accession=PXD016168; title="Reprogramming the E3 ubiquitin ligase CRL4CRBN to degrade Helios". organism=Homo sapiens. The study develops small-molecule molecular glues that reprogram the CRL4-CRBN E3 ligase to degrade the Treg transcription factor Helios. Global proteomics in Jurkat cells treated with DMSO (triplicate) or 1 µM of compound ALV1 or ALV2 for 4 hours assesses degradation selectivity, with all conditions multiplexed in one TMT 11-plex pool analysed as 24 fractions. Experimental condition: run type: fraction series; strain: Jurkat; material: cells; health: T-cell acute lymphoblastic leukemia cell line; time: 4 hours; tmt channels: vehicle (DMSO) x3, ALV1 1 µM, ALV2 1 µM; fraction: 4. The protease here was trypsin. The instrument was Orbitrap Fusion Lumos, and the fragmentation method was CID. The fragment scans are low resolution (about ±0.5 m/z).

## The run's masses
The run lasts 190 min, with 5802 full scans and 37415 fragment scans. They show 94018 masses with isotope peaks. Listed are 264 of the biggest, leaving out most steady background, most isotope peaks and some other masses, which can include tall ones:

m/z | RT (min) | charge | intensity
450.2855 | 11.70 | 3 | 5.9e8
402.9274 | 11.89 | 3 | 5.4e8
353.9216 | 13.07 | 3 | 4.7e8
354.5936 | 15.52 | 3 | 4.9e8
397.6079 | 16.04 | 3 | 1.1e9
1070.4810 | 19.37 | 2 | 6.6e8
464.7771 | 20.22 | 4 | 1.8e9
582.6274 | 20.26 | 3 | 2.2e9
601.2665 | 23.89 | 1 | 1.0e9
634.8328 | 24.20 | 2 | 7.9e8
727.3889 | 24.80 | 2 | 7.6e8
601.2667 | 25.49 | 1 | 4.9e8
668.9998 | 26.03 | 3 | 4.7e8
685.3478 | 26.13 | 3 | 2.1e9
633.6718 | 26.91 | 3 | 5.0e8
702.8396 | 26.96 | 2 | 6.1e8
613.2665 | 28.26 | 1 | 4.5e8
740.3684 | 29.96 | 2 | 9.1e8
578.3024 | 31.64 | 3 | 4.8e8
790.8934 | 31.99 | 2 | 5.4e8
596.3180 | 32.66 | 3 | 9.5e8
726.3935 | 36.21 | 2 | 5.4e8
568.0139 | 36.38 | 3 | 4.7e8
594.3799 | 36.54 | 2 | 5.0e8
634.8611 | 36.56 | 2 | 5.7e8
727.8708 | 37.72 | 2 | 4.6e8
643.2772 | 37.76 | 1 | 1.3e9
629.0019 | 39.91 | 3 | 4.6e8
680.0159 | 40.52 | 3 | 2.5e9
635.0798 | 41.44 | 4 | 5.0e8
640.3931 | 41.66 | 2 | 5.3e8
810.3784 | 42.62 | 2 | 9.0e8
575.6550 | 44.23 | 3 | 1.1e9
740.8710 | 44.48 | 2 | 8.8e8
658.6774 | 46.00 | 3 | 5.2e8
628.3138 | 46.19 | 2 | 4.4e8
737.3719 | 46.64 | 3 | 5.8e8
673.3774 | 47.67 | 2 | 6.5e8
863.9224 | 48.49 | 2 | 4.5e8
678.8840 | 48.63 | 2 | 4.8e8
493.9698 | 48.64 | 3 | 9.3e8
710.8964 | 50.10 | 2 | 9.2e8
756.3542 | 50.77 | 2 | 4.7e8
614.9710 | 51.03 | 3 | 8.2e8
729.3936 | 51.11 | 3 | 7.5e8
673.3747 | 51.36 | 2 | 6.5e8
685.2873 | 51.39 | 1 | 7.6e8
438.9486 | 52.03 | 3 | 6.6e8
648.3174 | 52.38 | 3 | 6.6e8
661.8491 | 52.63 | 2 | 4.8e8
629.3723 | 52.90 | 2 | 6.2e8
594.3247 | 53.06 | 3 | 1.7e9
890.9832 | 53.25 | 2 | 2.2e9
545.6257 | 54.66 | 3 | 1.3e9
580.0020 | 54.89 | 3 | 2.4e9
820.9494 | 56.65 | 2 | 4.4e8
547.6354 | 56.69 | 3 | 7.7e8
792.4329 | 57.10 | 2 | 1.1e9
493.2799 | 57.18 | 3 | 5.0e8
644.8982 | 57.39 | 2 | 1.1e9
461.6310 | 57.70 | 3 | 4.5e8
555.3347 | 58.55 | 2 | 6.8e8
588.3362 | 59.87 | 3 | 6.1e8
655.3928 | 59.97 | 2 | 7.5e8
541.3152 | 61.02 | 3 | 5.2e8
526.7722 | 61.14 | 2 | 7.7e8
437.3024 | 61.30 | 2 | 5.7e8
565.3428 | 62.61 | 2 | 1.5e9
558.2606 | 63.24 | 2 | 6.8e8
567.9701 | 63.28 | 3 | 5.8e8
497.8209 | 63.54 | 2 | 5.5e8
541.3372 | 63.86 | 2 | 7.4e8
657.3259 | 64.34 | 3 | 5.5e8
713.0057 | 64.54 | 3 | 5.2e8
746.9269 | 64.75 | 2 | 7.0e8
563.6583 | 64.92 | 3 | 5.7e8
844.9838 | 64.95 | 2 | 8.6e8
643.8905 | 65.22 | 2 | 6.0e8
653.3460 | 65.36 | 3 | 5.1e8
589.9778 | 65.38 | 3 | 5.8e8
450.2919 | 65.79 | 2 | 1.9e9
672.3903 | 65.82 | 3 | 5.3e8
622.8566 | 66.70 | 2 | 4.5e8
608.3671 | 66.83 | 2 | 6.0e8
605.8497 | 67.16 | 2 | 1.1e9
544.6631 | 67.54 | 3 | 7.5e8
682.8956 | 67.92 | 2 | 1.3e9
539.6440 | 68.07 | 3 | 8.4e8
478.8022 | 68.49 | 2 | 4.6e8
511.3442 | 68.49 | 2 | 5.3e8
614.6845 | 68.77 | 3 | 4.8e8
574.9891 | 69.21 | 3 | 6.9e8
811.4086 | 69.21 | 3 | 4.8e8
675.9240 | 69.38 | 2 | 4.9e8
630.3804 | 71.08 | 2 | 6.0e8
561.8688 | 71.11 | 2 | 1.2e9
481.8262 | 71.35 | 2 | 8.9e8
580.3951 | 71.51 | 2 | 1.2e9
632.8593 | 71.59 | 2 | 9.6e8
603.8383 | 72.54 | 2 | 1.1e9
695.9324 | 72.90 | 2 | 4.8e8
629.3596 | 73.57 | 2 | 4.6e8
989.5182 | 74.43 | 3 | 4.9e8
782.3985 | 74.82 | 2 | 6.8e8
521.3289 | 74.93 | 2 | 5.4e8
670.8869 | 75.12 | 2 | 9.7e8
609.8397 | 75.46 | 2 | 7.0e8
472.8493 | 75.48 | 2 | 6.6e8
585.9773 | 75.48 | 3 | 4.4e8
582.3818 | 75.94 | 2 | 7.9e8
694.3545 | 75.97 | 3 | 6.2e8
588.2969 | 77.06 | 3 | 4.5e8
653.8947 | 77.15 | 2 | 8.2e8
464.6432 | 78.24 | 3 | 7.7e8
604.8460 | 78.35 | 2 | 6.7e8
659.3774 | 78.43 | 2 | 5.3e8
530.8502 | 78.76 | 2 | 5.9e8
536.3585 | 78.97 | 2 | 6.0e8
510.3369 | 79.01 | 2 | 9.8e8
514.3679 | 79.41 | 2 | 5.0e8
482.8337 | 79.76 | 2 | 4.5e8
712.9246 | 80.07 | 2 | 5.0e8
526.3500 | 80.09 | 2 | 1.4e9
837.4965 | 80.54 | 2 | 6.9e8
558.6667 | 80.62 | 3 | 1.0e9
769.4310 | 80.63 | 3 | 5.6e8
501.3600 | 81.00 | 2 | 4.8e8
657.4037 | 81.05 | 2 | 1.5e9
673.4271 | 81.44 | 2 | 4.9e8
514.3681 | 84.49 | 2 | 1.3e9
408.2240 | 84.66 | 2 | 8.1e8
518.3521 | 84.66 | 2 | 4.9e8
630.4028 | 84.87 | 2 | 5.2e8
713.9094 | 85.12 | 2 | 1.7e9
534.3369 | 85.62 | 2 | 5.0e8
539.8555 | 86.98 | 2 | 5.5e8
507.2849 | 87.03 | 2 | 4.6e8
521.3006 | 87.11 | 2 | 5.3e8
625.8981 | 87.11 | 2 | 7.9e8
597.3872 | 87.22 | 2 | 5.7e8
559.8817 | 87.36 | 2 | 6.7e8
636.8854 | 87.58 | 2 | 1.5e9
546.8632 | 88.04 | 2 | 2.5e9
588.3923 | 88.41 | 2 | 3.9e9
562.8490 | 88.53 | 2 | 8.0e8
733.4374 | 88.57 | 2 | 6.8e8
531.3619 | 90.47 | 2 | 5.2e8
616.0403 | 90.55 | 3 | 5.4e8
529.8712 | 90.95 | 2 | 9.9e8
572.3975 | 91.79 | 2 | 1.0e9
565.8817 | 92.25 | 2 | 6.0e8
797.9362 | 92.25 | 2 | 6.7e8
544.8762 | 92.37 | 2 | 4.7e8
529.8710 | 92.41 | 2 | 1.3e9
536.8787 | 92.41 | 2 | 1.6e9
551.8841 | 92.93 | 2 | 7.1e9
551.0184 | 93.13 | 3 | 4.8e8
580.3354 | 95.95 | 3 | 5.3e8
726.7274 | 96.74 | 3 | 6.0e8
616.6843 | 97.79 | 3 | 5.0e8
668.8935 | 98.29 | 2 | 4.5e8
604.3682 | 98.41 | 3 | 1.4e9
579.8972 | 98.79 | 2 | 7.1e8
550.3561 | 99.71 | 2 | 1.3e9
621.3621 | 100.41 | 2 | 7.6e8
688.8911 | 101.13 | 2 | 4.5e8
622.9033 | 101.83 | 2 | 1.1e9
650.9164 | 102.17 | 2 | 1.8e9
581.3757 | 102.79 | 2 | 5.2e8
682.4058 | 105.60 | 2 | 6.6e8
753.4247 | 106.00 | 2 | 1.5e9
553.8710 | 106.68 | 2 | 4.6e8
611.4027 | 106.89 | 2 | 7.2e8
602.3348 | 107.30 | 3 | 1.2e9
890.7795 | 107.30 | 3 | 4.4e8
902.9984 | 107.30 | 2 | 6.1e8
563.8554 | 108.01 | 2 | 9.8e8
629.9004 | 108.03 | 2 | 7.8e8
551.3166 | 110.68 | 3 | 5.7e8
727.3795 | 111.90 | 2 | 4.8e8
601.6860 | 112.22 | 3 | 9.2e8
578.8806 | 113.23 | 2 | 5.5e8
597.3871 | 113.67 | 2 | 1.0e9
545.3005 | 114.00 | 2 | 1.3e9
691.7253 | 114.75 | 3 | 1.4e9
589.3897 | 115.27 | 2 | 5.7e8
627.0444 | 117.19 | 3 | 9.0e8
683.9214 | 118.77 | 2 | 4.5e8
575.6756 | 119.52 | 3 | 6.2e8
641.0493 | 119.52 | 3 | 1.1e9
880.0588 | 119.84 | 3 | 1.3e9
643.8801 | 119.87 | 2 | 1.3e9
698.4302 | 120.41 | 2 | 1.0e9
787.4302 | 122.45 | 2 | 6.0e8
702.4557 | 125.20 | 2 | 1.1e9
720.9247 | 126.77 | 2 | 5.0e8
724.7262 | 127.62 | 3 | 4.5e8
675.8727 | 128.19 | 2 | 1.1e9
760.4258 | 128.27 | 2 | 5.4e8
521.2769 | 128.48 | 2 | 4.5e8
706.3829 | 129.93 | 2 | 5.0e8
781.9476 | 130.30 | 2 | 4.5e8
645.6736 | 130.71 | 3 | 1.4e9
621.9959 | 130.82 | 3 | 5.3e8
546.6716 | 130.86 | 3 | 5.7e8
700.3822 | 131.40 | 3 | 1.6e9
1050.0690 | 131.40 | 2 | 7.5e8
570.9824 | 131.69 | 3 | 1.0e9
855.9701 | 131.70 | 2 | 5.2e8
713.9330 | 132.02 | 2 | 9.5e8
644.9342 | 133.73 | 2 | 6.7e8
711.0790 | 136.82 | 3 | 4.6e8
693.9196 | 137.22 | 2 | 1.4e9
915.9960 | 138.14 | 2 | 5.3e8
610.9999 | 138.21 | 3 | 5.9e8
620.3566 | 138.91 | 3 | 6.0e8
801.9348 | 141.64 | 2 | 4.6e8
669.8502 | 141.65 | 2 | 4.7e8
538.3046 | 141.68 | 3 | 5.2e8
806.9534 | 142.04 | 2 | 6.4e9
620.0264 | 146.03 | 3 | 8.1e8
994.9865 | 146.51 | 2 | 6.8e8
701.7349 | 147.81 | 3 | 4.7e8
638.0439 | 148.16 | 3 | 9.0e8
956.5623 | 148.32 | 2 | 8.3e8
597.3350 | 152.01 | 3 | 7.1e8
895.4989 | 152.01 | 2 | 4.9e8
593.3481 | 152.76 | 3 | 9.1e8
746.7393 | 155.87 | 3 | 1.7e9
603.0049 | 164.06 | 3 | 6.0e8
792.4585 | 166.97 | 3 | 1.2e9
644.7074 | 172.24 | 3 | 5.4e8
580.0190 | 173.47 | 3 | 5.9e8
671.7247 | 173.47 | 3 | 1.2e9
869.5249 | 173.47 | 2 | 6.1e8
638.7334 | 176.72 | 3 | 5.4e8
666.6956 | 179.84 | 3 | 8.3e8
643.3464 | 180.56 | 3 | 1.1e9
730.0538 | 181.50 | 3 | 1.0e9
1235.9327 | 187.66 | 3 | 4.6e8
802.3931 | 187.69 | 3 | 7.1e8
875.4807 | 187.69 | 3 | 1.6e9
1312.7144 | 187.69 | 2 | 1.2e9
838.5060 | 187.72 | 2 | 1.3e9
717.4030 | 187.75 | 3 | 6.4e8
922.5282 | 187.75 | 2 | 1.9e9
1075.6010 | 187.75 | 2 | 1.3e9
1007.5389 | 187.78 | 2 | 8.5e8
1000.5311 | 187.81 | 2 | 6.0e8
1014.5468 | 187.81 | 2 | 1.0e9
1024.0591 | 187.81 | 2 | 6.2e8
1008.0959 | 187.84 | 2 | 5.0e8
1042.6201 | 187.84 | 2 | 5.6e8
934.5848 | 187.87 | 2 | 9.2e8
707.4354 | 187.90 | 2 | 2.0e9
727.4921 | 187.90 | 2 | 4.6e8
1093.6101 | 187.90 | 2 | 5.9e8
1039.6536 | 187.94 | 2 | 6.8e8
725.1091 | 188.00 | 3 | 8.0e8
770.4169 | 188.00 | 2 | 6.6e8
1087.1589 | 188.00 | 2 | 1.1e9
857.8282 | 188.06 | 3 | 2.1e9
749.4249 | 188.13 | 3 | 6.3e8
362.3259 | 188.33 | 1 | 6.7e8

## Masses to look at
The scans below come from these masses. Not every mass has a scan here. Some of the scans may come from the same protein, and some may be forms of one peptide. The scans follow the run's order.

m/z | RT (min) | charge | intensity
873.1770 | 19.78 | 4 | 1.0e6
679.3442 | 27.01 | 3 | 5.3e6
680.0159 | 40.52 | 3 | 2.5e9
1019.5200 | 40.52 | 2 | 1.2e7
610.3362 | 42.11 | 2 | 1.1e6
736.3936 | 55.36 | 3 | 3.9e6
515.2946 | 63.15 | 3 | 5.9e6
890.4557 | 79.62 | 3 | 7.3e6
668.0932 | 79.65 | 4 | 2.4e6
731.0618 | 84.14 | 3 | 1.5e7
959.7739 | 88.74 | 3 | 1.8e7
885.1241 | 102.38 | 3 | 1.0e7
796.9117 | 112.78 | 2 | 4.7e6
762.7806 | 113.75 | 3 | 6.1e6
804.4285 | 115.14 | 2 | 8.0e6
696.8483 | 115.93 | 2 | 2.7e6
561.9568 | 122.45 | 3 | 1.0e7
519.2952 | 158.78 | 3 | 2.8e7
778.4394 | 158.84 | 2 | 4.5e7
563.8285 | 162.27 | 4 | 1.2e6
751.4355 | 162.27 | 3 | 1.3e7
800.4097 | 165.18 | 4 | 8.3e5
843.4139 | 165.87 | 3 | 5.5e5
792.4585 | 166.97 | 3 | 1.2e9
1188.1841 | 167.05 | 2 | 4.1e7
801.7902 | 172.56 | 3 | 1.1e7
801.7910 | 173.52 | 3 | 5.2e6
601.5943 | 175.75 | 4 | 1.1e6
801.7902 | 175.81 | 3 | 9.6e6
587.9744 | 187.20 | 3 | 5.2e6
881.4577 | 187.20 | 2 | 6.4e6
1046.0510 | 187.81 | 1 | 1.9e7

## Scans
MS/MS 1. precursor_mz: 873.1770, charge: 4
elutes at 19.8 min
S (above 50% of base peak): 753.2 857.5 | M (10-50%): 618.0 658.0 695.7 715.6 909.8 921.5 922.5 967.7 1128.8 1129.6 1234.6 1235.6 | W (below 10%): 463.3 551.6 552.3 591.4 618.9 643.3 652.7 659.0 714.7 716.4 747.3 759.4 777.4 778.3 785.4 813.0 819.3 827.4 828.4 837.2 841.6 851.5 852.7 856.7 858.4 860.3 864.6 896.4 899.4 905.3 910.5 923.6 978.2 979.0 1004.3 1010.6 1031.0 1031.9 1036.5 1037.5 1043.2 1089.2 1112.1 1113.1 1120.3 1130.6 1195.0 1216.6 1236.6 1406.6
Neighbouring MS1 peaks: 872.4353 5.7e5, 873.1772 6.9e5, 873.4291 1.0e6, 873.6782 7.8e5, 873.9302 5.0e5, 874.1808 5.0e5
Best candidate: [+229.1629]-NNSLSK[+229.1629]PDDSTEAHEGDPTN[+0.9840]GSGEQSK[+229.1629]
Conf.: 0.95
From: SAM domain-containing protein SAMSN-1 (SAMSN1, Q9NSI8)
Peaks accounted for: 463.3 -> y2 | 591.4 -> y3 | 618.0 -> y10²⁺ | 652.7 -> b14³⁺ or y17-H2O³⁺ | 658.0 -> b8²⁺ | 695.7 -> b15³⁺ | 714.7 -> b16³⁺ | 715.6 -> b9²⁺ | 753.2 -> b17³⁺ | 777.4 -> y5 | 857.5 -> b20³⁺ | 909.8 -> b13²⁺ | 921.5 -> y7 | 922.5 -> y7 iso1 | 1031.0 -> y18²⁺ | 1036.5 -> y8 | 1128.8 -> b17²⁺ | 1216.6 -> y10-H2O | 1234.6 -> y10 | 1406.6 -> y12

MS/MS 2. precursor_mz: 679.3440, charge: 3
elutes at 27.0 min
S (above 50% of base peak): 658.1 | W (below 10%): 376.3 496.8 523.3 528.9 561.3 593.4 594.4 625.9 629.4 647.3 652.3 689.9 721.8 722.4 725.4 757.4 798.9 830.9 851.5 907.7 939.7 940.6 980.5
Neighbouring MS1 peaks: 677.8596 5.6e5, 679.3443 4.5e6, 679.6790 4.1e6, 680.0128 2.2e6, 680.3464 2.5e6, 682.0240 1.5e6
Best candidate: [+229.1629]-RPAED[-18.0106]M[+15.9949]EEEQAFK[+229.1629]
Conf.: 0.55
Lower-ranked matches: [+229.1629]-RPAEDM[+15.9949]E[-18.0106]EEQAFK[+229.1629] (confidence 0.20); [+229.1629]-RPAE[-18.0106]DM[+15.9949]EEEQAFK[+229.1629] (confidence 0.15)
From: Heterogeneous nuclear ribonucleoprotein K (HNRNPK, P61978)
Peaks accounted for, assuming the first: 376.3 -> y1 | 523.3 -> y2 | 593.4 -> b8²⁺ | 594.4 -> y3 | 658.1 -> b9²⁺ | 721.8 -> b10²⁺ | 722.4 -> y4 | 757.4 -> b11²⁺ | 851.5 -> y5 | 980.5 -> y6

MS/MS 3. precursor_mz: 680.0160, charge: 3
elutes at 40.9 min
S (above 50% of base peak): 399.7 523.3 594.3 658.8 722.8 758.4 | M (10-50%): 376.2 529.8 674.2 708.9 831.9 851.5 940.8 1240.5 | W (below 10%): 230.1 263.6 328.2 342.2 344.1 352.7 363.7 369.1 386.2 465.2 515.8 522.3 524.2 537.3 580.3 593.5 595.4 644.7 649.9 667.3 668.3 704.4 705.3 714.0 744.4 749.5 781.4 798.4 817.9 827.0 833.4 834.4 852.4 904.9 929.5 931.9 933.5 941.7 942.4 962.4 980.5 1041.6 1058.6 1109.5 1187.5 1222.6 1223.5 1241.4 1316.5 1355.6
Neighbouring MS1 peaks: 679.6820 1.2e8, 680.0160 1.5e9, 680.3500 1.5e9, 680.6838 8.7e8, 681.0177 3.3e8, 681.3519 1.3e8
Best candidate: [+229.1629]-RPAEDMEEEQAFK[+229.1629]
Conf.: 0.99
From: Heterogeneous nuclear ribonucleoprotein K (HNRNPK, P61978)
Peaks accounted for: 342.2 -> b4²⁺ | 376.2 -> y1 | 386.2 -> b1 | 399.7 -> b5²⁺ | 523.3 -> y2 | 524.2 -> y2 iso1 | 529.8 -> b7²⁺ | 537.3 -> b3-NH3 | 594.3 -> y3 | 595.4 -> y3 iso1 | 658.8 -> b9²⁺ | 674.2 -> p-H2O³⁺ | 704.4 -> y4-H2O | 722.8 -> b10²⁺ | 758.4 -> b11²⁺ | 781.4 -> b5-NH3 | 798.4 -> b5 | 817.9 -> y12-H2O²⁺ | 827.0 -> y12²⁺ | 831.9 -> b12²⁺ | 833.4 -> y5-H2O | 834.4 -> y5-H2O iso1 | 851.5 -> y5 | 852.4 -> y5 iso1 | 929.5 -> b6 | 962.4 -> y6-H2O | 980.5 -> y6 | 1058.6 -> b7 | 1109.5 -> y7 | 1187.5 -> b8 | 1223.5 -> y8-NH3 | 1240.5 -> y8 | 1241.4 -> y8 iso1 | 1316.5 -> b9 | 1355.6 -> y9

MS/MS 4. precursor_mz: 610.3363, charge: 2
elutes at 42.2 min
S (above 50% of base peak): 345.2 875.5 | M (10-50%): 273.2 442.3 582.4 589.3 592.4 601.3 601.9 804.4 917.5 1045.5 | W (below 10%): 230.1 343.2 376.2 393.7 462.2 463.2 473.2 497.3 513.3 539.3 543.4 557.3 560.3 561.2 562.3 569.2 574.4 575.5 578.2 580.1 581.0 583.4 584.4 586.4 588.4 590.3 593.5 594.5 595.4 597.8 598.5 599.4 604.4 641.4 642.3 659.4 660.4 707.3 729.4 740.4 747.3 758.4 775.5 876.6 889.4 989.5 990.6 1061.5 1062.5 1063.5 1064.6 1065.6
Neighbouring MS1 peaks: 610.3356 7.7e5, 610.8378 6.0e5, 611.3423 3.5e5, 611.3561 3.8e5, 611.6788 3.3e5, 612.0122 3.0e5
Best candidate: [+229.1629]-DPAFSGLQR
Conf.: 0.99
From: Endonuclease V (ENDOV, Q8N8Q3)
Peaks accounted for: 345.2 -> b1 | 442.3 -> b2 | 473.2 -> y4 | 513.3 -> b3 | 560.3 -> y5 | 601.3 -> p-H2O²⁺ | 642.3 -> b4-H2O | 660.4 -> b4 | 707.3 -> y6 | 729.4 -> b5-H2O | 747.3 -> b5 | 804.4 -> b6 | 875.5 -> y8 | 876.6 -> y8 iso1 | 917.5 -> b7 | 1045.5 -> b8

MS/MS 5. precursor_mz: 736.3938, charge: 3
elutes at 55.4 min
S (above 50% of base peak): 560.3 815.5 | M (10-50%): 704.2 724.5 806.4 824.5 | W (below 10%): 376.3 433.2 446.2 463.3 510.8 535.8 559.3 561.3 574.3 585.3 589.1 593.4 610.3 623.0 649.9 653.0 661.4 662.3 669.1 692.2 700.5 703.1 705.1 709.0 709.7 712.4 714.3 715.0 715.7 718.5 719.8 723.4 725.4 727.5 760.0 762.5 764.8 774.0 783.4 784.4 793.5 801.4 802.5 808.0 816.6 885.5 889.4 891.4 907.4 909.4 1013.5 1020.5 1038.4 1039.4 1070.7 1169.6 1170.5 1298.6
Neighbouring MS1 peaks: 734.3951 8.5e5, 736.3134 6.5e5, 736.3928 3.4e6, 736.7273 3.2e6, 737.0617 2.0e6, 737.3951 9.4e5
Best candidate: [+229.1629]-ADGTPITQGVEM[+15.9949]TTPSK[+229.1629]
Conf.: 0.99
From: Immunoglobulin lambda-like polypeptide 1 (IGLL1, P15814)
Peaks accounted for: 376.3 -> y1 | 535.8 -> b9²⁺ | 560.3 -> y3 | 561.3 -> y3 iso1 | 574.3 -> b4 | 585.3 -> b10²⁺ | 649.9 -> b11²⁺ | 661.4 -> y4 | 662.3 -> y4 iso1 | 712.4 -> y11²⁺ | 714.3 -> b12-H2O²⁺ | 723.4 -> b12²⁺ | 762.5 -> y5 | 764.8 -> b13-H2O²⁺ | 774.0 -> b13²⁺ | 784.4 -> b6 | 815.5 -> b14-H2O²⁺ | 824.5 -> b14²⁺ | 885.5 -> b7 | 909.4 -> y6 | 1013.5 -> b8 | 1020.5 -> y7-H2O | 1038.4 -> y7 | 1039.4 -> y7 iso1 | 1169.6 -> b10 | 1170.5 -> b10 iso1 | 1298.6 -> b11

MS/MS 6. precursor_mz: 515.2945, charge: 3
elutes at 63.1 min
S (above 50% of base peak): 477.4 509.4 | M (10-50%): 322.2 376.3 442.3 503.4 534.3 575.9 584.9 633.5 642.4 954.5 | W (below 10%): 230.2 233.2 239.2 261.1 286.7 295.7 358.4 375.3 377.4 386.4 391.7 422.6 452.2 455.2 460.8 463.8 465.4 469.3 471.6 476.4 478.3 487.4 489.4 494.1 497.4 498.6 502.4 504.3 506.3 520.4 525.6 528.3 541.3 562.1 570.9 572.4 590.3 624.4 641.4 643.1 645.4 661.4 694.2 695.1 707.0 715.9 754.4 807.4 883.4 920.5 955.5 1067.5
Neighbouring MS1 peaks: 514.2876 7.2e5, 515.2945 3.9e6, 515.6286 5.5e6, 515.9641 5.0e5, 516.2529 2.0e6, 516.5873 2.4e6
Best candidate: LFNEHIEALTK[+229.1629]
Conf.: 0.99
From: Transcription elongation regulator 1 (TCERG1, O14776)
Peaks accounted for: 233.2 -> a2 | 239.2 -> y2²⁺ | 261.1 -> b2 | 295.7 -> y3²⁺ | 322.2 -> y4-H2O²⁺ | 375.3 -> b3 | 376.3 -> y1 | 377.4 -> y1 iso1 | 442.3 -> b7²⁺ | 477.4 -> y2 | 478.3 -> y2 iso1 | 509.4 -> p-H2O³⁺ | 534.3 -> b9²⁺ | 572.4 -> y3-H2O | 575.9 -> b10-H2O²⁺ | 584.9 -> b10²⁺ | 590.3 -> y3 | 633.5 -> y9-H2O²⁺ | 641.4 -> b5 | 642.4 -> y9²⁺ | 661.4 -> y4 | 715.9 -> y10²⁺ | 754.4 -> b6 | 883.4 -> b7 | 954.5 -> b8 | 955.5 -> b8 iso1 | 1067.5 -> b9

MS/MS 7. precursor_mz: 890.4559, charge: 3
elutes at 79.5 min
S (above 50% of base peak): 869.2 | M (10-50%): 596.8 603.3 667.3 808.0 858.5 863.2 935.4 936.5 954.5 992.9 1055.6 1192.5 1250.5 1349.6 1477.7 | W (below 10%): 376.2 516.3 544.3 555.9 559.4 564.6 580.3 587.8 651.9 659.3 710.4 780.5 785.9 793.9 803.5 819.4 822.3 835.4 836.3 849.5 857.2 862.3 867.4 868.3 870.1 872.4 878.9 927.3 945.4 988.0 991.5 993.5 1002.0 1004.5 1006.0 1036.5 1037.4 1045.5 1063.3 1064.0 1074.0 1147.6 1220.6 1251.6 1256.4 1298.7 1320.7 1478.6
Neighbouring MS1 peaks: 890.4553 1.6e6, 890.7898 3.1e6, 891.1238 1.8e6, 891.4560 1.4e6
Best candidate: [+229.1629]-AQDDYISLDVQHTSSISGM[+15.9949]K[+229.1629]
Conf.: 0.99
From: Intron Large complex component GCFC2 (GCFC2, P16383)
Peaks accounted for: 376.2 -> y1 | 516.3 -> a3 | 544.3 -> b3 | 580.3 -> y3 | 596.8 -> y9²⁺ | 659.3 -> b4 | 667.3 -> y4 | 710.4 -> y11²⁺ | 780.5 -> y5 | 808.0 -> b12²⁺ | 822.3 -> b5 | 858.5 -> b13²⁺ | 867.4 -> y6 | 868.3 -> y6 iso1 | 935.4 -> b6 | 936.5 -> b15-H2O²⁺ or y7-H2O | 945.4 -> b15²⁺ | 954.5 -> y7 | 992.9 -> b16-H2O²⁺ | 1002.0 -> b16²⁺ | 1006.0 -> y16²⁺ | 1036.5 -> b17-H2O²⁺ | 1045.5 -> b17²⁺ | 1055.6 -> y8 | 1074.0 -> b18²⁺ | 1147.6 -> b19²⁺ | 1192.5 -> y9 | 1250.5 -> b9 | 1251.6 -> b9 iso1 | 1320.7 -> y10 | 1349.6 -> b10 | 1477.7 -> b11 | 1478.6 -> b11 iso1

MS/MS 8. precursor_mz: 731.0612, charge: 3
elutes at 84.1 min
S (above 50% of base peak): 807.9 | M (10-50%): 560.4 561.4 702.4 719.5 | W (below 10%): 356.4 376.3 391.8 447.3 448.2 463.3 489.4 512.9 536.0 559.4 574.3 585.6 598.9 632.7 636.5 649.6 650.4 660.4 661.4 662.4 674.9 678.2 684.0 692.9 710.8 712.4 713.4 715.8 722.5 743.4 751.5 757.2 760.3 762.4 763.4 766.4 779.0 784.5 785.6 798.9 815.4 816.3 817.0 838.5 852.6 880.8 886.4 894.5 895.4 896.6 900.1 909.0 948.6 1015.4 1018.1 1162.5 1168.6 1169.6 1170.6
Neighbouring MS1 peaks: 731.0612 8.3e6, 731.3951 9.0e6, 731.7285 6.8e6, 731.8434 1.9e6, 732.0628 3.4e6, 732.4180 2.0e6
Compared with scan 5, the neutral mass is about 16.00 Da lighter. The peaks in common include that scan's b9²⁺, b10²⁺, y1, y3, y4 and y5.
Best candidate: [+229.1629]-ADGTPITQGVEMTTPSK[+229.1629]
Conf.: 0.99
From: Immunoglobulin lambda-like polypeptide 1 (IGLL1, P15814)
Peaks accounted for: 376.3 -> y1 | 536.0 -> b9²⁺ | 560.4 -> y3 | 585.6 -> b10²⁺ | 661.4 -> y4 | 662.4 -> y4 iso1 | 757.2 -> b13-H2O²⁺ | 762.4 -> y5 | 763.4 -> y5 iso1

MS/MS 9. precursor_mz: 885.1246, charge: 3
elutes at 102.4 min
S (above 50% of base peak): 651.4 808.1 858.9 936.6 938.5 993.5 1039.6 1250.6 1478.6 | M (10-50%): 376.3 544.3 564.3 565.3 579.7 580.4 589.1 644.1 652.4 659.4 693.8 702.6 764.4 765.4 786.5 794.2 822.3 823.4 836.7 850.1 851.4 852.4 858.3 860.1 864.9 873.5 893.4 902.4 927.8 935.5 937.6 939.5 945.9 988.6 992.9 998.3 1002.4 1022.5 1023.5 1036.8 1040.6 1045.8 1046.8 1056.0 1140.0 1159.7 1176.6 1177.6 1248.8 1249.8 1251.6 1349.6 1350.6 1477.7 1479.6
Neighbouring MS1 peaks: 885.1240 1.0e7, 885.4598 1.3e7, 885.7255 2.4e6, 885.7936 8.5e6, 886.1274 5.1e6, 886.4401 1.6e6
Compared with scan 7, the neutral mass is about 15.99 Da lighter. Recurring here: that scan's b10, b11, b12²⁺, b13²⁺, b15²⁺, b16²⁺, b17²⁺ and y1. Moved by the same mass, divided by the ion's charge: scan 7's b19²⁺ to 1140.0, y3 to 564.3, y4 to 651.4, y5 to 764.4, y6 to 851.4.
Best candidate: [+229.1629]-AQDDYISLDVQHTSSISGMK[+229.1629]
Conf.: 0.99
From: Intron Large complex component GCFC2 (GCFC2, P16383)
Peaks accounted for: 376.3 -> y1 | 544.3 -> b3 | 564.3 -> y3 | 565.3 -> y3 iso1 | 589.1 -> y9²⁺ | 651.4 -> y4 | 652.4 -> y4 iso1 | 659.4 -> b4 | 702.6 -> y11²⁺ | 764.4 -> y5 | 765.4 -> y5 iso1 | 808.1 -> b12²⁺ | 822.3 -> b5 | 823.4 -> b5 iso1 | 851.4 -> y6 | 852.4 -> y6 iso1 | 858.9 -> b13²⁺ | 902.4 -> b14²⁺ | 935.5 -> b6 | 936.6 -> b15-H2O²⁺ | 938.5 -> y7 | 939.5 -> y7 iso1 | 945.9 -> b15²⁺ | 998.3 -> y16²⁺ | 1002.4 -> b16²⁺ | 1022.5 -> b7 | 1023.5 -> b7 iso1 | 1039.6 -> y8 | 1040.6 -> y8 iso1 | 1045.8 -> b17²⁺ | 1056.0 -> y17²⁺ | 1140.0 -> b19²⁺ | 1176.6 -> y9 | 1177.6 -> y9 iso1 | 1250.6 -> b9 | 1251.6 -> b9 iso1 | 1349.6 -> b10 | 1477.7 -> b11 | 1478.6 -> b11 iso1

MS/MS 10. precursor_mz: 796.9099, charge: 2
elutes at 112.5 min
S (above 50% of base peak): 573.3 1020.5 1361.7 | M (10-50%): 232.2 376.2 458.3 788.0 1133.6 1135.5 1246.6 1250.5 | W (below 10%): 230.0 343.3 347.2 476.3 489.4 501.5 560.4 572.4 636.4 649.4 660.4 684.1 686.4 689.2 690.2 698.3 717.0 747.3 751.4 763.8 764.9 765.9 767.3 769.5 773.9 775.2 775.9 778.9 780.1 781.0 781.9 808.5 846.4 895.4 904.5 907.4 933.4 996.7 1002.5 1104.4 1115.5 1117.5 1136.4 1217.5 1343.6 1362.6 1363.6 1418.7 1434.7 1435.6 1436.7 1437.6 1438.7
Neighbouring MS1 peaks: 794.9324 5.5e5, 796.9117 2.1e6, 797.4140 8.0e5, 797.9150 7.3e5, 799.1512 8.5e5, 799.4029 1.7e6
Best candidate: [+229.1629]-LDDLC[+57.0215]SSIIDGR
Conf.: 0.99
From: Structure-specific endonuclease subunit MUS81 (MUS81, Q96NY9)
Peaks accounted for: 232.2 -> y2 | 343.3 -> b1 | 347.2 -> y3 | 458.3 -> b2 | 573.3 -> y5 or b3 | 660.4 -> y6 | 686.4 -> b4 | 788.0 -> p-H2O²⁺ | 846.4 -> b5 | 907.4 -> y8 | 933.4 -> b6 | 1020.5 -> y9 | 1115.5 -> b8-H2O | 1117.5 -> y10-H2O | 1133.6 -> b8 | 1135.5 -> y10 | 1136.4 -> y10 iso1 | 1246.6 -> b9 | 1250.5 -> y11 | 1343.6 -> b10-H2O | 1361.7 -> b10 | 1362.6 -> b10 iso1 | 1418.7 -> b11

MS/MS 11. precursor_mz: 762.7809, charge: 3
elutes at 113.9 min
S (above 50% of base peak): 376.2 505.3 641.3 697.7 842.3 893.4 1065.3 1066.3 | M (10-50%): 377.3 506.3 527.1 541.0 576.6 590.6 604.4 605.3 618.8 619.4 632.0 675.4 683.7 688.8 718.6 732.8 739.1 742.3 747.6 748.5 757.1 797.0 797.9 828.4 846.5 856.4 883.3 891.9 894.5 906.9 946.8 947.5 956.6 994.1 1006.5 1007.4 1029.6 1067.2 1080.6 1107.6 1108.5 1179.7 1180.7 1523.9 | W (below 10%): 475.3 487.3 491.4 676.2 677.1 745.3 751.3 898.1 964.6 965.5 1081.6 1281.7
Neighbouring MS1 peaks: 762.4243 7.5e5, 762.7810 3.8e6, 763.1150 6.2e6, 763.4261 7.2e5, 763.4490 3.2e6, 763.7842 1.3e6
Best candidate: [+229.1629]-AVLRPSGAVVTLEC[+57.0215]VEK[+229.1629]
Conf.: 0.99
From: Nitric oxide synthase-interacting protein (NOSIP, Q9Y314)
Peaks accounted for: 376.2 -> y1 | 377.3 -> y1 iso1 | 487.3 -> y2-H2O | 491.4 -> b8²⁺ | 505.3 -> y2 | 506.3 -> y2 iso1 | 541.0 -> b9²⁺ | 590.6 -> b10²⁺ | 604.4 -> y3 | 605.3 -> y3 iso1 | 632.0 -> b11-H2O²⁺ | 641.3 -> b11²⁺ | 688.8 -> y10²⁺ | 697.7 -> b12²⁺ | 748.5 -> b5-H2O | 757.1 -> p-H2O³⁺ | 842.3 -> b14²⁺ | 891.9 -> b15²⁺ | 893.4 -> y5 | 894.5 -> y5 iso1 | 1006.5 -> y6 | 1080.6 -> b9 | 1081.6 -> b9 iso1 | 1107.6 -> y7 | 1108.5 -> y7 iso1 | 1179.7 -> b10

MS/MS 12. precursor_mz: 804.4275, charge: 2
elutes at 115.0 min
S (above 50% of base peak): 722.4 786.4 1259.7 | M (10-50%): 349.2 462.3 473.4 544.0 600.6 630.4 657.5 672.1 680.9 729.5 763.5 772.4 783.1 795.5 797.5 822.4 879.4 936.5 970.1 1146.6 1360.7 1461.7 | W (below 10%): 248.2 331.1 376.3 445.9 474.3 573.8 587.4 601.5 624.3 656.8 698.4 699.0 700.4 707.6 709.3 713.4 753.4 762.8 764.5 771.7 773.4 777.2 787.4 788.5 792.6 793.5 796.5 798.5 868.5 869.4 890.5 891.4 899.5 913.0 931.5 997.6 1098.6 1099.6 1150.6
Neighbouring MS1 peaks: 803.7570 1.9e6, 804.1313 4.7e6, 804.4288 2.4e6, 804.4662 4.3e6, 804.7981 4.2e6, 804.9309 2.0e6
Best candidate: [+229.1629]-GSYGDLGGPIITTQ
Conf.: 0.99
From: Heterogeneous nuclear ribonucleoprotein K (HNRNPK, P61978)
Peaks accounted for: 248.2 -> y2 | 331.1 -> y3-H2O | 349.2 -> y3 | 462.3 -> y4 | 709.3 -> b5 | 729.5 -> y7 | 786.4 -> y8 | 787.4 -> y8 iso1 | 795.5 -> p-H2O²⁺ | 822.4 -> b6 | 879.4 -> b7 | 899.5 -> y9 | 936.5 -> b8 | 997.6 -> y10-NH3 | 1146.6 -> b10 | 1259.7 -> b11 | 1360.7 -> b12 | 1461.7 -> b13

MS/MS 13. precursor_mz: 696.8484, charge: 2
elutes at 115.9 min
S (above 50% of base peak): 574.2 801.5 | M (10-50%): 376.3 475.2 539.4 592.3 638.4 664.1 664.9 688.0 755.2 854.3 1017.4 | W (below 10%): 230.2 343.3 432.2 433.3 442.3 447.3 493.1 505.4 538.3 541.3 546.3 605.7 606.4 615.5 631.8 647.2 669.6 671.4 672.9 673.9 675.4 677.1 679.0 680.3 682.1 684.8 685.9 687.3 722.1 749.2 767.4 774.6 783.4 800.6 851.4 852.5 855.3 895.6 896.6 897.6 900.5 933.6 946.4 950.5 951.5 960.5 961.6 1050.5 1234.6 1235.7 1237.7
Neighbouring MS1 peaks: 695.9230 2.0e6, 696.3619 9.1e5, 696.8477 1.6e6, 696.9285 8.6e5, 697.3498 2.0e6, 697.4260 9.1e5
Best candidate: unknown

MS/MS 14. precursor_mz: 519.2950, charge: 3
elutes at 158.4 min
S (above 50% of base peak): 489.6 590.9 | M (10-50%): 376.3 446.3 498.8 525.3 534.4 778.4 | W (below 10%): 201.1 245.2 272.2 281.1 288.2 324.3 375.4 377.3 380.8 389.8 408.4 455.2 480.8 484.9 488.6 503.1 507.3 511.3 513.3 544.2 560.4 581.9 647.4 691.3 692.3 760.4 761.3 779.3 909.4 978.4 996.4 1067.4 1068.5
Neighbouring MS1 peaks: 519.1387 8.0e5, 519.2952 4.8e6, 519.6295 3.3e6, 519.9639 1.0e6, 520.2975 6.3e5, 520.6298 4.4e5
Best candidate: [+229.1629]-WQFSMSAIK[+229.1629]
Conf.: 0.99
From: Transcription elongation regulator 1 (TCERG1, O14776)
Peaks accounted for: 324.3 -> y4²⁺ | 376.3 -> y1 | 377.3 -> y1 iso1 | 446.3 -> b5-H2O²⁺ | 455.2 -> b5²⁺ | 489.6 -> y2 or b6-H2O²⁺ | 498.8 -> b6²⁺ | 525.3 -> b7-H2O²⁺ | 534.4 -> b7²⁺ | 544.2 -> b2 | 560.4 -> y3 | 581.9 -> b8-H2O²⁺ | 590.9 -> b8²⁺ | 647.4 -> y4 | 691.3 -> b3 | 692.3 -> b3 iso1 | 778.4 -> b4 or y5 | 909.4 -> b5 | 978.4 -> b6-H2O | 996.4 -> b6 | 1067.4 -> b7 | 1068.5 -> b7 iso1

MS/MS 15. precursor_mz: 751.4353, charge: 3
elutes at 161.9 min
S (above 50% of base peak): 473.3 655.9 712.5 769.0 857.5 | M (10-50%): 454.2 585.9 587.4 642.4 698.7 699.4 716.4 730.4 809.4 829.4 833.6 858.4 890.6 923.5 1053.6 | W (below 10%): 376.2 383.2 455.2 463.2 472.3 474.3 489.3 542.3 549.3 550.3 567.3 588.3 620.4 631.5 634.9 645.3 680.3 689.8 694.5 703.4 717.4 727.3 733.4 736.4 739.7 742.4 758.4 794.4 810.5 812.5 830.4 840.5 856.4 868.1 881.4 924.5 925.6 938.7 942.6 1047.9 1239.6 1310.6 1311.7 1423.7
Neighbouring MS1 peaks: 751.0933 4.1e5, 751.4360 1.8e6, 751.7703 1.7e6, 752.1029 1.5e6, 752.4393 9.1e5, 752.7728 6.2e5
Best candidate: [+229.1629]-QGTEIVPVGEALLENPK[+229.1629]
Conf.: 0.99
From: Serine/threonine-protein kinase PDIK1L (PDIK1L, Q8N165) (or a close relative)
Peaks accounted for: 376.2 -> y1 | 473.3 -> y2 | 474.3 -> y2 iso1 | 587.4 -> y3 | 588.3 -> y3 iso1 | 620.4 -> b10²⁺ | 645.3 -> b4 | 655.9 -> b11²⁺ | 698.7 -> y11²⁺ | 699.4 -> y4-NH3 | 703.4 -> b12-H2O²⁺ | 712.5 -> b12²⁺ | 716.4 -> y4 | 717.4 -> y4 iso1 | 730.4 -> a5 | 758.4 -> b5 | 769.0 -> b13²⁺ | 812.5 -> y5-NH3 | 829.4 -> y5 | 830.4 -> y5 iso1 | 833.6 -> b14²⁺ | 840.5 -> b6-NH3 | 857.5 -> b6 | 858.4 -> b6 iso1 | 881.4 -> b15-H2O²⁺ | 890.6 -> b15²⁺ | 942.6 -> y6 | 1053.6 -> b8 | 1239.6 -> b10 | 1310.6 -> b11 | 1311.7 -> b11 iso1 | 1423.7 -> b12

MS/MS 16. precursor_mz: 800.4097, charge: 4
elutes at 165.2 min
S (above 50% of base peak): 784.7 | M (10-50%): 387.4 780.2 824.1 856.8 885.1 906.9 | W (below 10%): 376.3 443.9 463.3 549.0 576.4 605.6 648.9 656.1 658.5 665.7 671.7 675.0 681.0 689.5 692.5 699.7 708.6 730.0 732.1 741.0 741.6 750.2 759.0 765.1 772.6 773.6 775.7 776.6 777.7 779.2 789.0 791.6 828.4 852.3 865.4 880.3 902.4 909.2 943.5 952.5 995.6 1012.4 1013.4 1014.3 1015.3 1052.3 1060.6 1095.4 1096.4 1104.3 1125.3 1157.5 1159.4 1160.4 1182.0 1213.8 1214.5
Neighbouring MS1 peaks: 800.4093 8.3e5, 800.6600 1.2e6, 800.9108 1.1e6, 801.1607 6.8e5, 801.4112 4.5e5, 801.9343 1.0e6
Best candidate: [+229.1629]-K[+229.1629]ADLPLLTSTFLGSHM[+15.9949]FSC[+57.0215]C[+57.0215]PEGR
Conf.: 0.99
From: Eukaryotic translation initiation factor 2D (EIF2D, P41214)
Peaks accounted for: 387.4 -> b3²⁺ | 658.5 -> b2 | 865.4 -> y7 | 1012.4 -> y8 | 1013.4 -> y8 iso1 | 1159.4 -> y9 | 1160.4 -> y9 iso1

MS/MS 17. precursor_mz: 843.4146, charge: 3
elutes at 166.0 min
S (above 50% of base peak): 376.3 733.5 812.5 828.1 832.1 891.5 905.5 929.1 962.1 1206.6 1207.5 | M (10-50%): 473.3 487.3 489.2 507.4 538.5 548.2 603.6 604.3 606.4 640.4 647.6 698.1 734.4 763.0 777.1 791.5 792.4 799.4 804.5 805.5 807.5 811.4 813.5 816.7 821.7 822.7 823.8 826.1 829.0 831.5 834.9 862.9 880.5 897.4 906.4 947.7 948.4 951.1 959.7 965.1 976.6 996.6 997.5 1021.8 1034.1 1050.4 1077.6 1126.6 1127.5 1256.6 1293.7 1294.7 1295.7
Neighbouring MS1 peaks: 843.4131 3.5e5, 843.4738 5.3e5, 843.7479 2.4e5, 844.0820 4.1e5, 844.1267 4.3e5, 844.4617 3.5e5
Best candidate: [+229.1629]-YGALVFMDEC[+57.0215]HATGFLGPTGR
Conf.: 0.99
From: 2-amino-3-ketobutyrate coenzyme A ligase, mitochondrial (GCAT, O75600)
Peaks accounted for: 487.3 -> y5 | 489.2 -> y10²⁺ | 733.5 -> b5 | 734.4 -> b5 iso1 | 777.1 -> b11²⁺ | 804.5 -> y8 | 812.5 -> b12²⁺ | 862.9 -> b13²⁺ | 880.5 -> b6 | 891.5 -> b14²⁺ | 905.5 -> y9 | 906.4 -> y9 iso1 | 948.4 -> y17²⁺ | 965.1 -> b15²⁺ | 976.6 -> y10 | 1021.8 -> b16²⁺ | 1050.4 -> b17²⁺ | 1126.6 -> b8 | 1256.6 -> y12-NH3

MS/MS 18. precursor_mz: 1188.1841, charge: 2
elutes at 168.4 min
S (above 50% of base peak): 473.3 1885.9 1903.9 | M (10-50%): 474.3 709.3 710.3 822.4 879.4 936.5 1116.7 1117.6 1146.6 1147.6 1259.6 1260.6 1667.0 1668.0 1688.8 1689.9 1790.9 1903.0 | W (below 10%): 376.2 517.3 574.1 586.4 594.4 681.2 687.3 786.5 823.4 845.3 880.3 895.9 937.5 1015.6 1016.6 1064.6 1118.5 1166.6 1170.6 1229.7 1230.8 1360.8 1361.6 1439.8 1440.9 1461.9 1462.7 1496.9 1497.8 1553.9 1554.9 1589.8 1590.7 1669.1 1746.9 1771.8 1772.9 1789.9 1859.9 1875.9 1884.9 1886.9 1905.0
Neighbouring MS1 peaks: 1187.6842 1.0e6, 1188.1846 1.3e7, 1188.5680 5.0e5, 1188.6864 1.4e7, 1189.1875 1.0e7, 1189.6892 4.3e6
Compared with scan 12, the neutral mass is about 767.51 Da heavier. Recurring here: that scan's b5, b6, b7, b8, b10, b11, b12 and b13. Shifted by that mass: scan 12's y3 to 1116.7 (y8 here), y4 to 1229.7 (y9 here), y7 to 1496.9 (y12 here), y8 to 1553.9 (y13 here), y9 to 1667.0 (y14 here).
Best candidate: [+229.1629]-GSYGDLGGPIITTQVTIPK[+229.1629]
Conf.: 0.99
From: Heterogeneous nuclear ribonucleoprotein K (HNRNPK, P61978)
Peaks accounted for: 376.2 -> y1 | 473.3 -> y2 | 474.3 -> y2 iso1 | 586.4 -> y3 | 594.4 -> b4 | 681.2 -> a5 | 687.3 -> y4 | 709.3 -> b5 | 710.3 -> b5 iso1 | 786.5 -> y5 | 822.4 -> b6 | 823.4 -> b6 iso1 | 879.4 -> b7 | 880.3 -> b7 iso1 | 936.5 -> b8 | 937.5 -> b8 iso1 | 1116.7 -> y8 | 1117.6 -> y8 iso1 | 1146.6 -> b10 | 1229.7 -> y9 | 1259.6 -> b11 | 1260.6 -> b11 iso1 | 1360.8 -> b12 | 1361.6 -> b12 iso1 | 1439.8 -> y11 | 1461.9 -> b13 | 1496.9 -> y12 | 1553.9 -> y13 | 1589.8 -> b14 | 1590.7 -> b14 iso1 | 1667.0 -> y14 | 1688.8 -> b15 | 1772.9 -> b16-NH3 | 1789.9 -> b16 | 1884.9 -> b17-H2O | 1885.9 -> b17-NH3 | 1886.9 -> b17-NH3 iso1 | 1903.0 -> b17

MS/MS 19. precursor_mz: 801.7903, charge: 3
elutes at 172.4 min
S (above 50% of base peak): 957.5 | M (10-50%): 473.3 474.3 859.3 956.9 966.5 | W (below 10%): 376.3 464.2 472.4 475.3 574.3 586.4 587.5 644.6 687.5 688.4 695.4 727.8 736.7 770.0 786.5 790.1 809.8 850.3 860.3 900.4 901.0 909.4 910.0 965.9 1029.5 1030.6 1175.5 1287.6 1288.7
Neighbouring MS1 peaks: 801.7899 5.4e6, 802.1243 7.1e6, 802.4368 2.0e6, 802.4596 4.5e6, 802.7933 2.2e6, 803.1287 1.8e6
Best candidate: [+229.1629]-GS[+27.9949]YGDLGGPIITTQVTIPK[+229.1629]
Conf.: 0.35
Lower-ranked matches: anything else (confidence 0.65)
From: Heterogeneous nuclear ribonucleoprotein K (HNRNPK, P61978), if the peptide is right
Peaks accounted for: 376.3 -> y1 | 473.3 -> y2 | 474.3 -> y2 iso1 | 586.4 -> y3 | 644.6 -> b11²⁺ | 687.5 -> y4 | 688.4 -> y4 iso1 | 786.5 -> y5 | 859.3 -> b15²⁺ | 900.4 -> b16-H2O²⁺ | 956.9 -> b17-H2O²⁺ | 966.5 -> b17²⁺ | 1287.6 -> b11

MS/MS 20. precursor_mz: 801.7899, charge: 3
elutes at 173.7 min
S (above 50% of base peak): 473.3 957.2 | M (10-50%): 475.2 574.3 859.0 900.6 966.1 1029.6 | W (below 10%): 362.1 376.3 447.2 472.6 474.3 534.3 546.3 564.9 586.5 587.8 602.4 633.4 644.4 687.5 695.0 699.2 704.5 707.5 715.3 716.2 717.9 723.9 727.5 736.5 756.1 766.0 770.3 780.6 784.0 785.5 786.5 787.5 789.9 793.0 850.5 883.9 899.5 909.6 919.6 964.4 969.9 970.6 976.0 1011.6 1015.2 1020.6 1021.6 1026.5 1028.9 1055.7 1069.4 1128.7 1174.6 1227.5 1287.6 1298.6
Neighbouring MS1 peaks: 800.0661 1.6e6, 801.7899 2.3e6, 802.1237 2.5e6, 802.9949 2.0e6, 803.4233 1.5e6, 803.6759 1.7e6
Against scan 18, the neutral mass is about 27.99 Da heavier. The peaks in common include that scan's y1, y2, y3, y4 and y5. Moved by the same mass: that scan's b10 to 1174.6, b11 to 1287.6.
Best candidate: [+229.1629]-GS[+27.9949]YGDLGGPIITTQVTIPK[+229.1629]
Conf.: 0.85
Lower-ranked matches: anything else (confidence 0.15)
From: Heterogeneous nuclear ribonucleoprotein K (HNRNPK, P61978)
Peaks accounted for: 376.3 -> y1 | 473.3 -> y2 | 474.3 -> y2 iso1 | 586.5 -> y3 | 644.4 -> b11²⁺ | 687.5 -> y4 | 736.5 -> b13-H2O²⁺ | 786.5 -> y5 | 787.5 -> y5 iso1 | 859.0 -> b15²⁺ | 900.6 -> b16-H2O²⁺ | 909.6 -> b16²⁺ | 957.2 -> b17-H2O²⁺ | 966.1 -> b17²⁺ | 1174.6 -> b10 | 1287.6 -> b11

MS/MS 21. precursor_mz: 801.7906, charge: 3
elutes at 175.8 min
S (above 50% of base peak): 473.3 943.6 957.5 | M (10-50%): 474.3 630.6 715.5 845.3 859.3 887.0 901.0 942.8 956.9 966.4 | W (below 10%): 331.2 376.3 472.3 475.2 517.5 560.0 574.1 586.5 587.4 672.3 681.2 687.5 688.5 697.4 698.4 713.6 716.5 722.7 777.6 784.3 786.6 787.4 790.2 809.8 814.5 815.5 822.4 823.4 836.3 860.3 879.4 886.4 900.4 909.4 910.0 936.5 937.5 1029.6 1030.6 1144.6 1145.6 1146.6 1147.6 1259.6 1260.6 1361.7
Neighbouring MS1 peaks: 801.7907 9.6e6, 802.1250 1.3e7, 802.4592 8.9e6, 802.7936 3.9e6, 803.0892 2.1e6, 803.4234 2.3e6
Same precursor as scan 20, but 2 min later. A modification may sit on another residue here, which would move the fragments between the two sites. The peaks in common include that scan's b16²⁺, b17²⁺, y1, y2 and y3.
Best candidate: [+229.1629]-GSYGDLGGPIITTQVT[+27.9949]IPK[+229.1629]
Conf.: 0.85
Lower-ranked matches: anything else (confidence 0.15)
From: Heterogeneous nuclear ribonucleoprotein K (HNRNPK, P61978)
Peaks accounted for: 376.3 -> y1 | 473.3 -> y2 | 474.3 -> y2 iso1 | 586.5 -> y3 | 587.4 -> y3 iso1 | 630.6 -> b11²⁺ | 697.4 -> y4-H2O | 698.4 -> y4-H2O iso1 | 715.5 -> y4 | 716.5 -> y4 iso1 | 786.6 -> b14-H2O²⁺ | 814.5 -> y5 | 815.5 -> y5 iso1 | 822.4 -> b6 | 845.3 -> b15²⁺ | 879.4 -> b7 | 909.4 -> b16²⁺ | 936.5 -> b8 | 937.5 -> b8 iso1 | 956.9 -> b17-H2O²⁺ | 966.4 -> b17²⁺ | 1146.6 -> b10 | 1259.6 -> b11

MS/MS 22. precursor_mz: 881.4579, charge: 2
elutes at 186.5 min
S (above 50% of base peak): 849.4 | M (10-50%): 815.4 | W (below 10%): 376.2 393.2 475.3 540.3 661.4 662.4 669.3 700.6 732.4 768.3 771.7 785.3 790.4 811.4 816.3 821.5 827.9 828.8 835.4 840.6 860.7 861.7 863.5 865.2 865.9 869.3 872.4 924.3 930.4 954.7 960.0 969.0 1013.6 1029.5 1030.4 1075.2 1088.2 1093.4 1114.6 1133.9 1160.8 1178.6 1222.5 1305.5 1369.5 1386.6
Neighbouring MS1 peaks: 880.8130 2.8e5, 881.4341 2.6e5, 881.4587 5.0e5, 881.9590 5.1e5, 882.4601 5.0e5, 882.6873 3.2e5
Best candidate: [+229.1629]-YFEVDFPM[+15.9949]IVTR
Conf.: 0.90
From: Leucine carboxyl methyltransferase 1 (LCMT1, Q9UIC8)
Peaks accounted for: 393.2 -> b1 | 669.3 -> b3 | 768.3 -> b4 | 872.4 -> p-H2O²⁺ | 1030.4 -> b6 | 1093.4 -> y9

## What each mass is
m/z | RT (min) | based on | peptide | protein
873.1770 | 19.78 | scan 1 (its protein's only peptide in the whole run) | [+229.1629]-NNSLSK[+229.1629]PDDSTEAHEGDPTN[+0.9840]GSGEQSK[+229.1629] | SAMSN1 (rests on one peptide)
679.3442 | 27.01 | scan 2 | [+229.1629]-RPAED[-18.0106]M[+15.9949]EEEQAFK[+229.1629] (site uncertain) | HNRNPK
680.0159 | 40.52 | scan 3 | [+229.1629]-RPAEDMEEEQAFK[+229.1629] | HNRNPK
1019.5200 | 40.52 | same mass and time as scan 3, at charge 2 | [+229.1629]-RPAEDMEEEQAFK[+229.1629] | HNRNPK
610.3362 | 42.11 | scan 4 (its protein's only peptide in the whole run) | [+229.1629]-DPAFSGLQR | ENDOV (rests on one peptide)
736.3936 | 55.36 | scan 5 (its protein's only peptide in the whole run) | [+229.1629]-ADGTPITQGVEM[+15.9949]TTPSK[+229.1629] | IGLL1 (rests on one peptide)
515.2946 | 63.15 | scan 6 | LFNEHIEALTK[+229.1629] | TCERG1
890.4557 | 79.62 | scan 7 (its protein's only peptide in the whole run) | [+229.1629]-AQDDYISLDVQHTSSISGM[+15.9949]K[+229.1629] | GCFC2 (rests on one peptide)
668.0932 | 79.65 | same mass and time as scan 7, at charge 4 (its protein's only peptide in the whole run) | [+229.1629]-AQDDYISLDVQHTSSISGM[+15.9949]K[+229.1629] | GCFC2 (rests on one peptide)
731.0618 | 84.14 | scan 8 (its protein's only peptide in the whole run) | [+229.1629]-ADGTPITQGVEMTTPSK[+229.1629] | IGLL1 (rests on one peptide)
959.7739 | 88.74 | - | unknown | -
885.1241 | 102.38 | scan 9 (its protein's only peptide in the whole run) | [+229.1629]-AQDDYISLDVQHTSSISGMK[+229.1629] | GCFC2 (rests on one peptide)
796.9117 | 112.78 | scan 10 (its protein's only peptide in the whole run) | [+229.1629]-LDDLC[+57.0215]SSIIDGR | MUS81 (rests on one peptide)
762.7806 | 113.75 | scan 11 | [+229.1629]-AVLRPSGAVVTLEC[+57.0215]VEK[+229.1629] | NOSIP
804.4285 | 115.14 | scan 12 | [+229.1629]-GSYGDLGGPIITTQ | HNRNPK
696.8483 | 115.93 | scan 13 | unknown | -
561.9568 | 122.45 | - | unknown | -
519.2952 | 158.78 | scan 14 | [+229.1629]-WQFSMSAIK[+229.1629] | TCERG1
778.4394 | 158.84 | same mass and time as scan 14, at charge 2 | [+229.1629]-WQFSMSAIK[+229.1629] | TCERG1
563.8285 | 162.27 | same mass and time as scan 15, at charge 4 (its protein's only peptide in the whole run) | [+229.1629]-QGTEIVPVGEALLENPK[+229.1629] | PDIK1L (or a close relative) (rests on one peptide)
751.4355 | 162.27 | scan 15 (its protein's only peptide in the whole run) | [+229.1629]-QGTEIVPVGEALLENPK[+229.1629] | PDIK1L (or a close relative) (rests on one peptide)
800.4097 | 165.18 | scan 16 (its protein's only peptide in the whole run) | [+229.1629]-K[+229.1629]ADLPLLTSTFLGSHM[+15.9949]FSC[+57.0215]C[+57.0215]PEGR | EIF2D (rests on one peptide)
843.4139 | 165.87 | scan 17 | [+229.1629]-YGALVFMDEC[+57.0215]HATGFLGPTGR | GCAT
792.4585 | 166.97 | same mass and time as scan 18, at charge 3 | [+229.1629]-GSYGDLGGPIITTQVTIPK[+229.1629] | HNRNPK
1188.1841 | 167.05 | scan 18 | [+229.1629]-GSYGDLGGPIITTQVTIPK[+229.1629] | HNRNPK
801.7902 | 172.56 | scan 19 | [+229.1629]-GS[+27.9949]YGDLGGPIITTQVTIPK[+229.1629] (only a guess) | HNRNPK, if the peptide is right
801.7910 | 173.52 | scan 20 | [+229.1629]-GS[+27.9949]YGDLGGPIITTQVTIPK[+229.1629] | HNRNPK
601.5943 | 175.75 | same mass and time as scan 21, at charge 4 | [+229.1629]-GSYGDLGGPIITTQVT[+27.9949]IPK[+229.1629] | HNRNPK
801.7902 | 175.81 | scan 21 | [+229.1629]-GSYGDLGGPIITTQVT[+27.9949]IPK[+229.1629] | HNRNPK
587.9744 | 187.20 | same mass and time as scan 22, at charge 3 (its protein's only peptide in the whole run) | [+229.1629]-YFEVDFPM[+15.9949]IVTR | LCMT1 (rests on one peptide)
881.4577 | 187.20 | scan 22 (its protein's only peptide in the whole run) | [+229.1629]-YFEVDFPM[+15.9949]IVTR | LCMT1 (rests on one peptide)
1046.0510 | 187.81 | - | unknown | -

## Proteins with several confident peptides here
- Scans 2, 3, 12, 18, 20 and 21: 3 peptides of Heterogeneous nuclear ribonucleoprotein K (HNRNPK, P61978). These scans cover residues 22-34 and 378-396 of its 463 residues. Scan 19 may belong here too.
- Scans 6 and 14: 2 peptides of Transcription elongation regulator 1 (TCERG1, O14776). These scans cover residues 600-608 and 945-955 of its 1098 residues.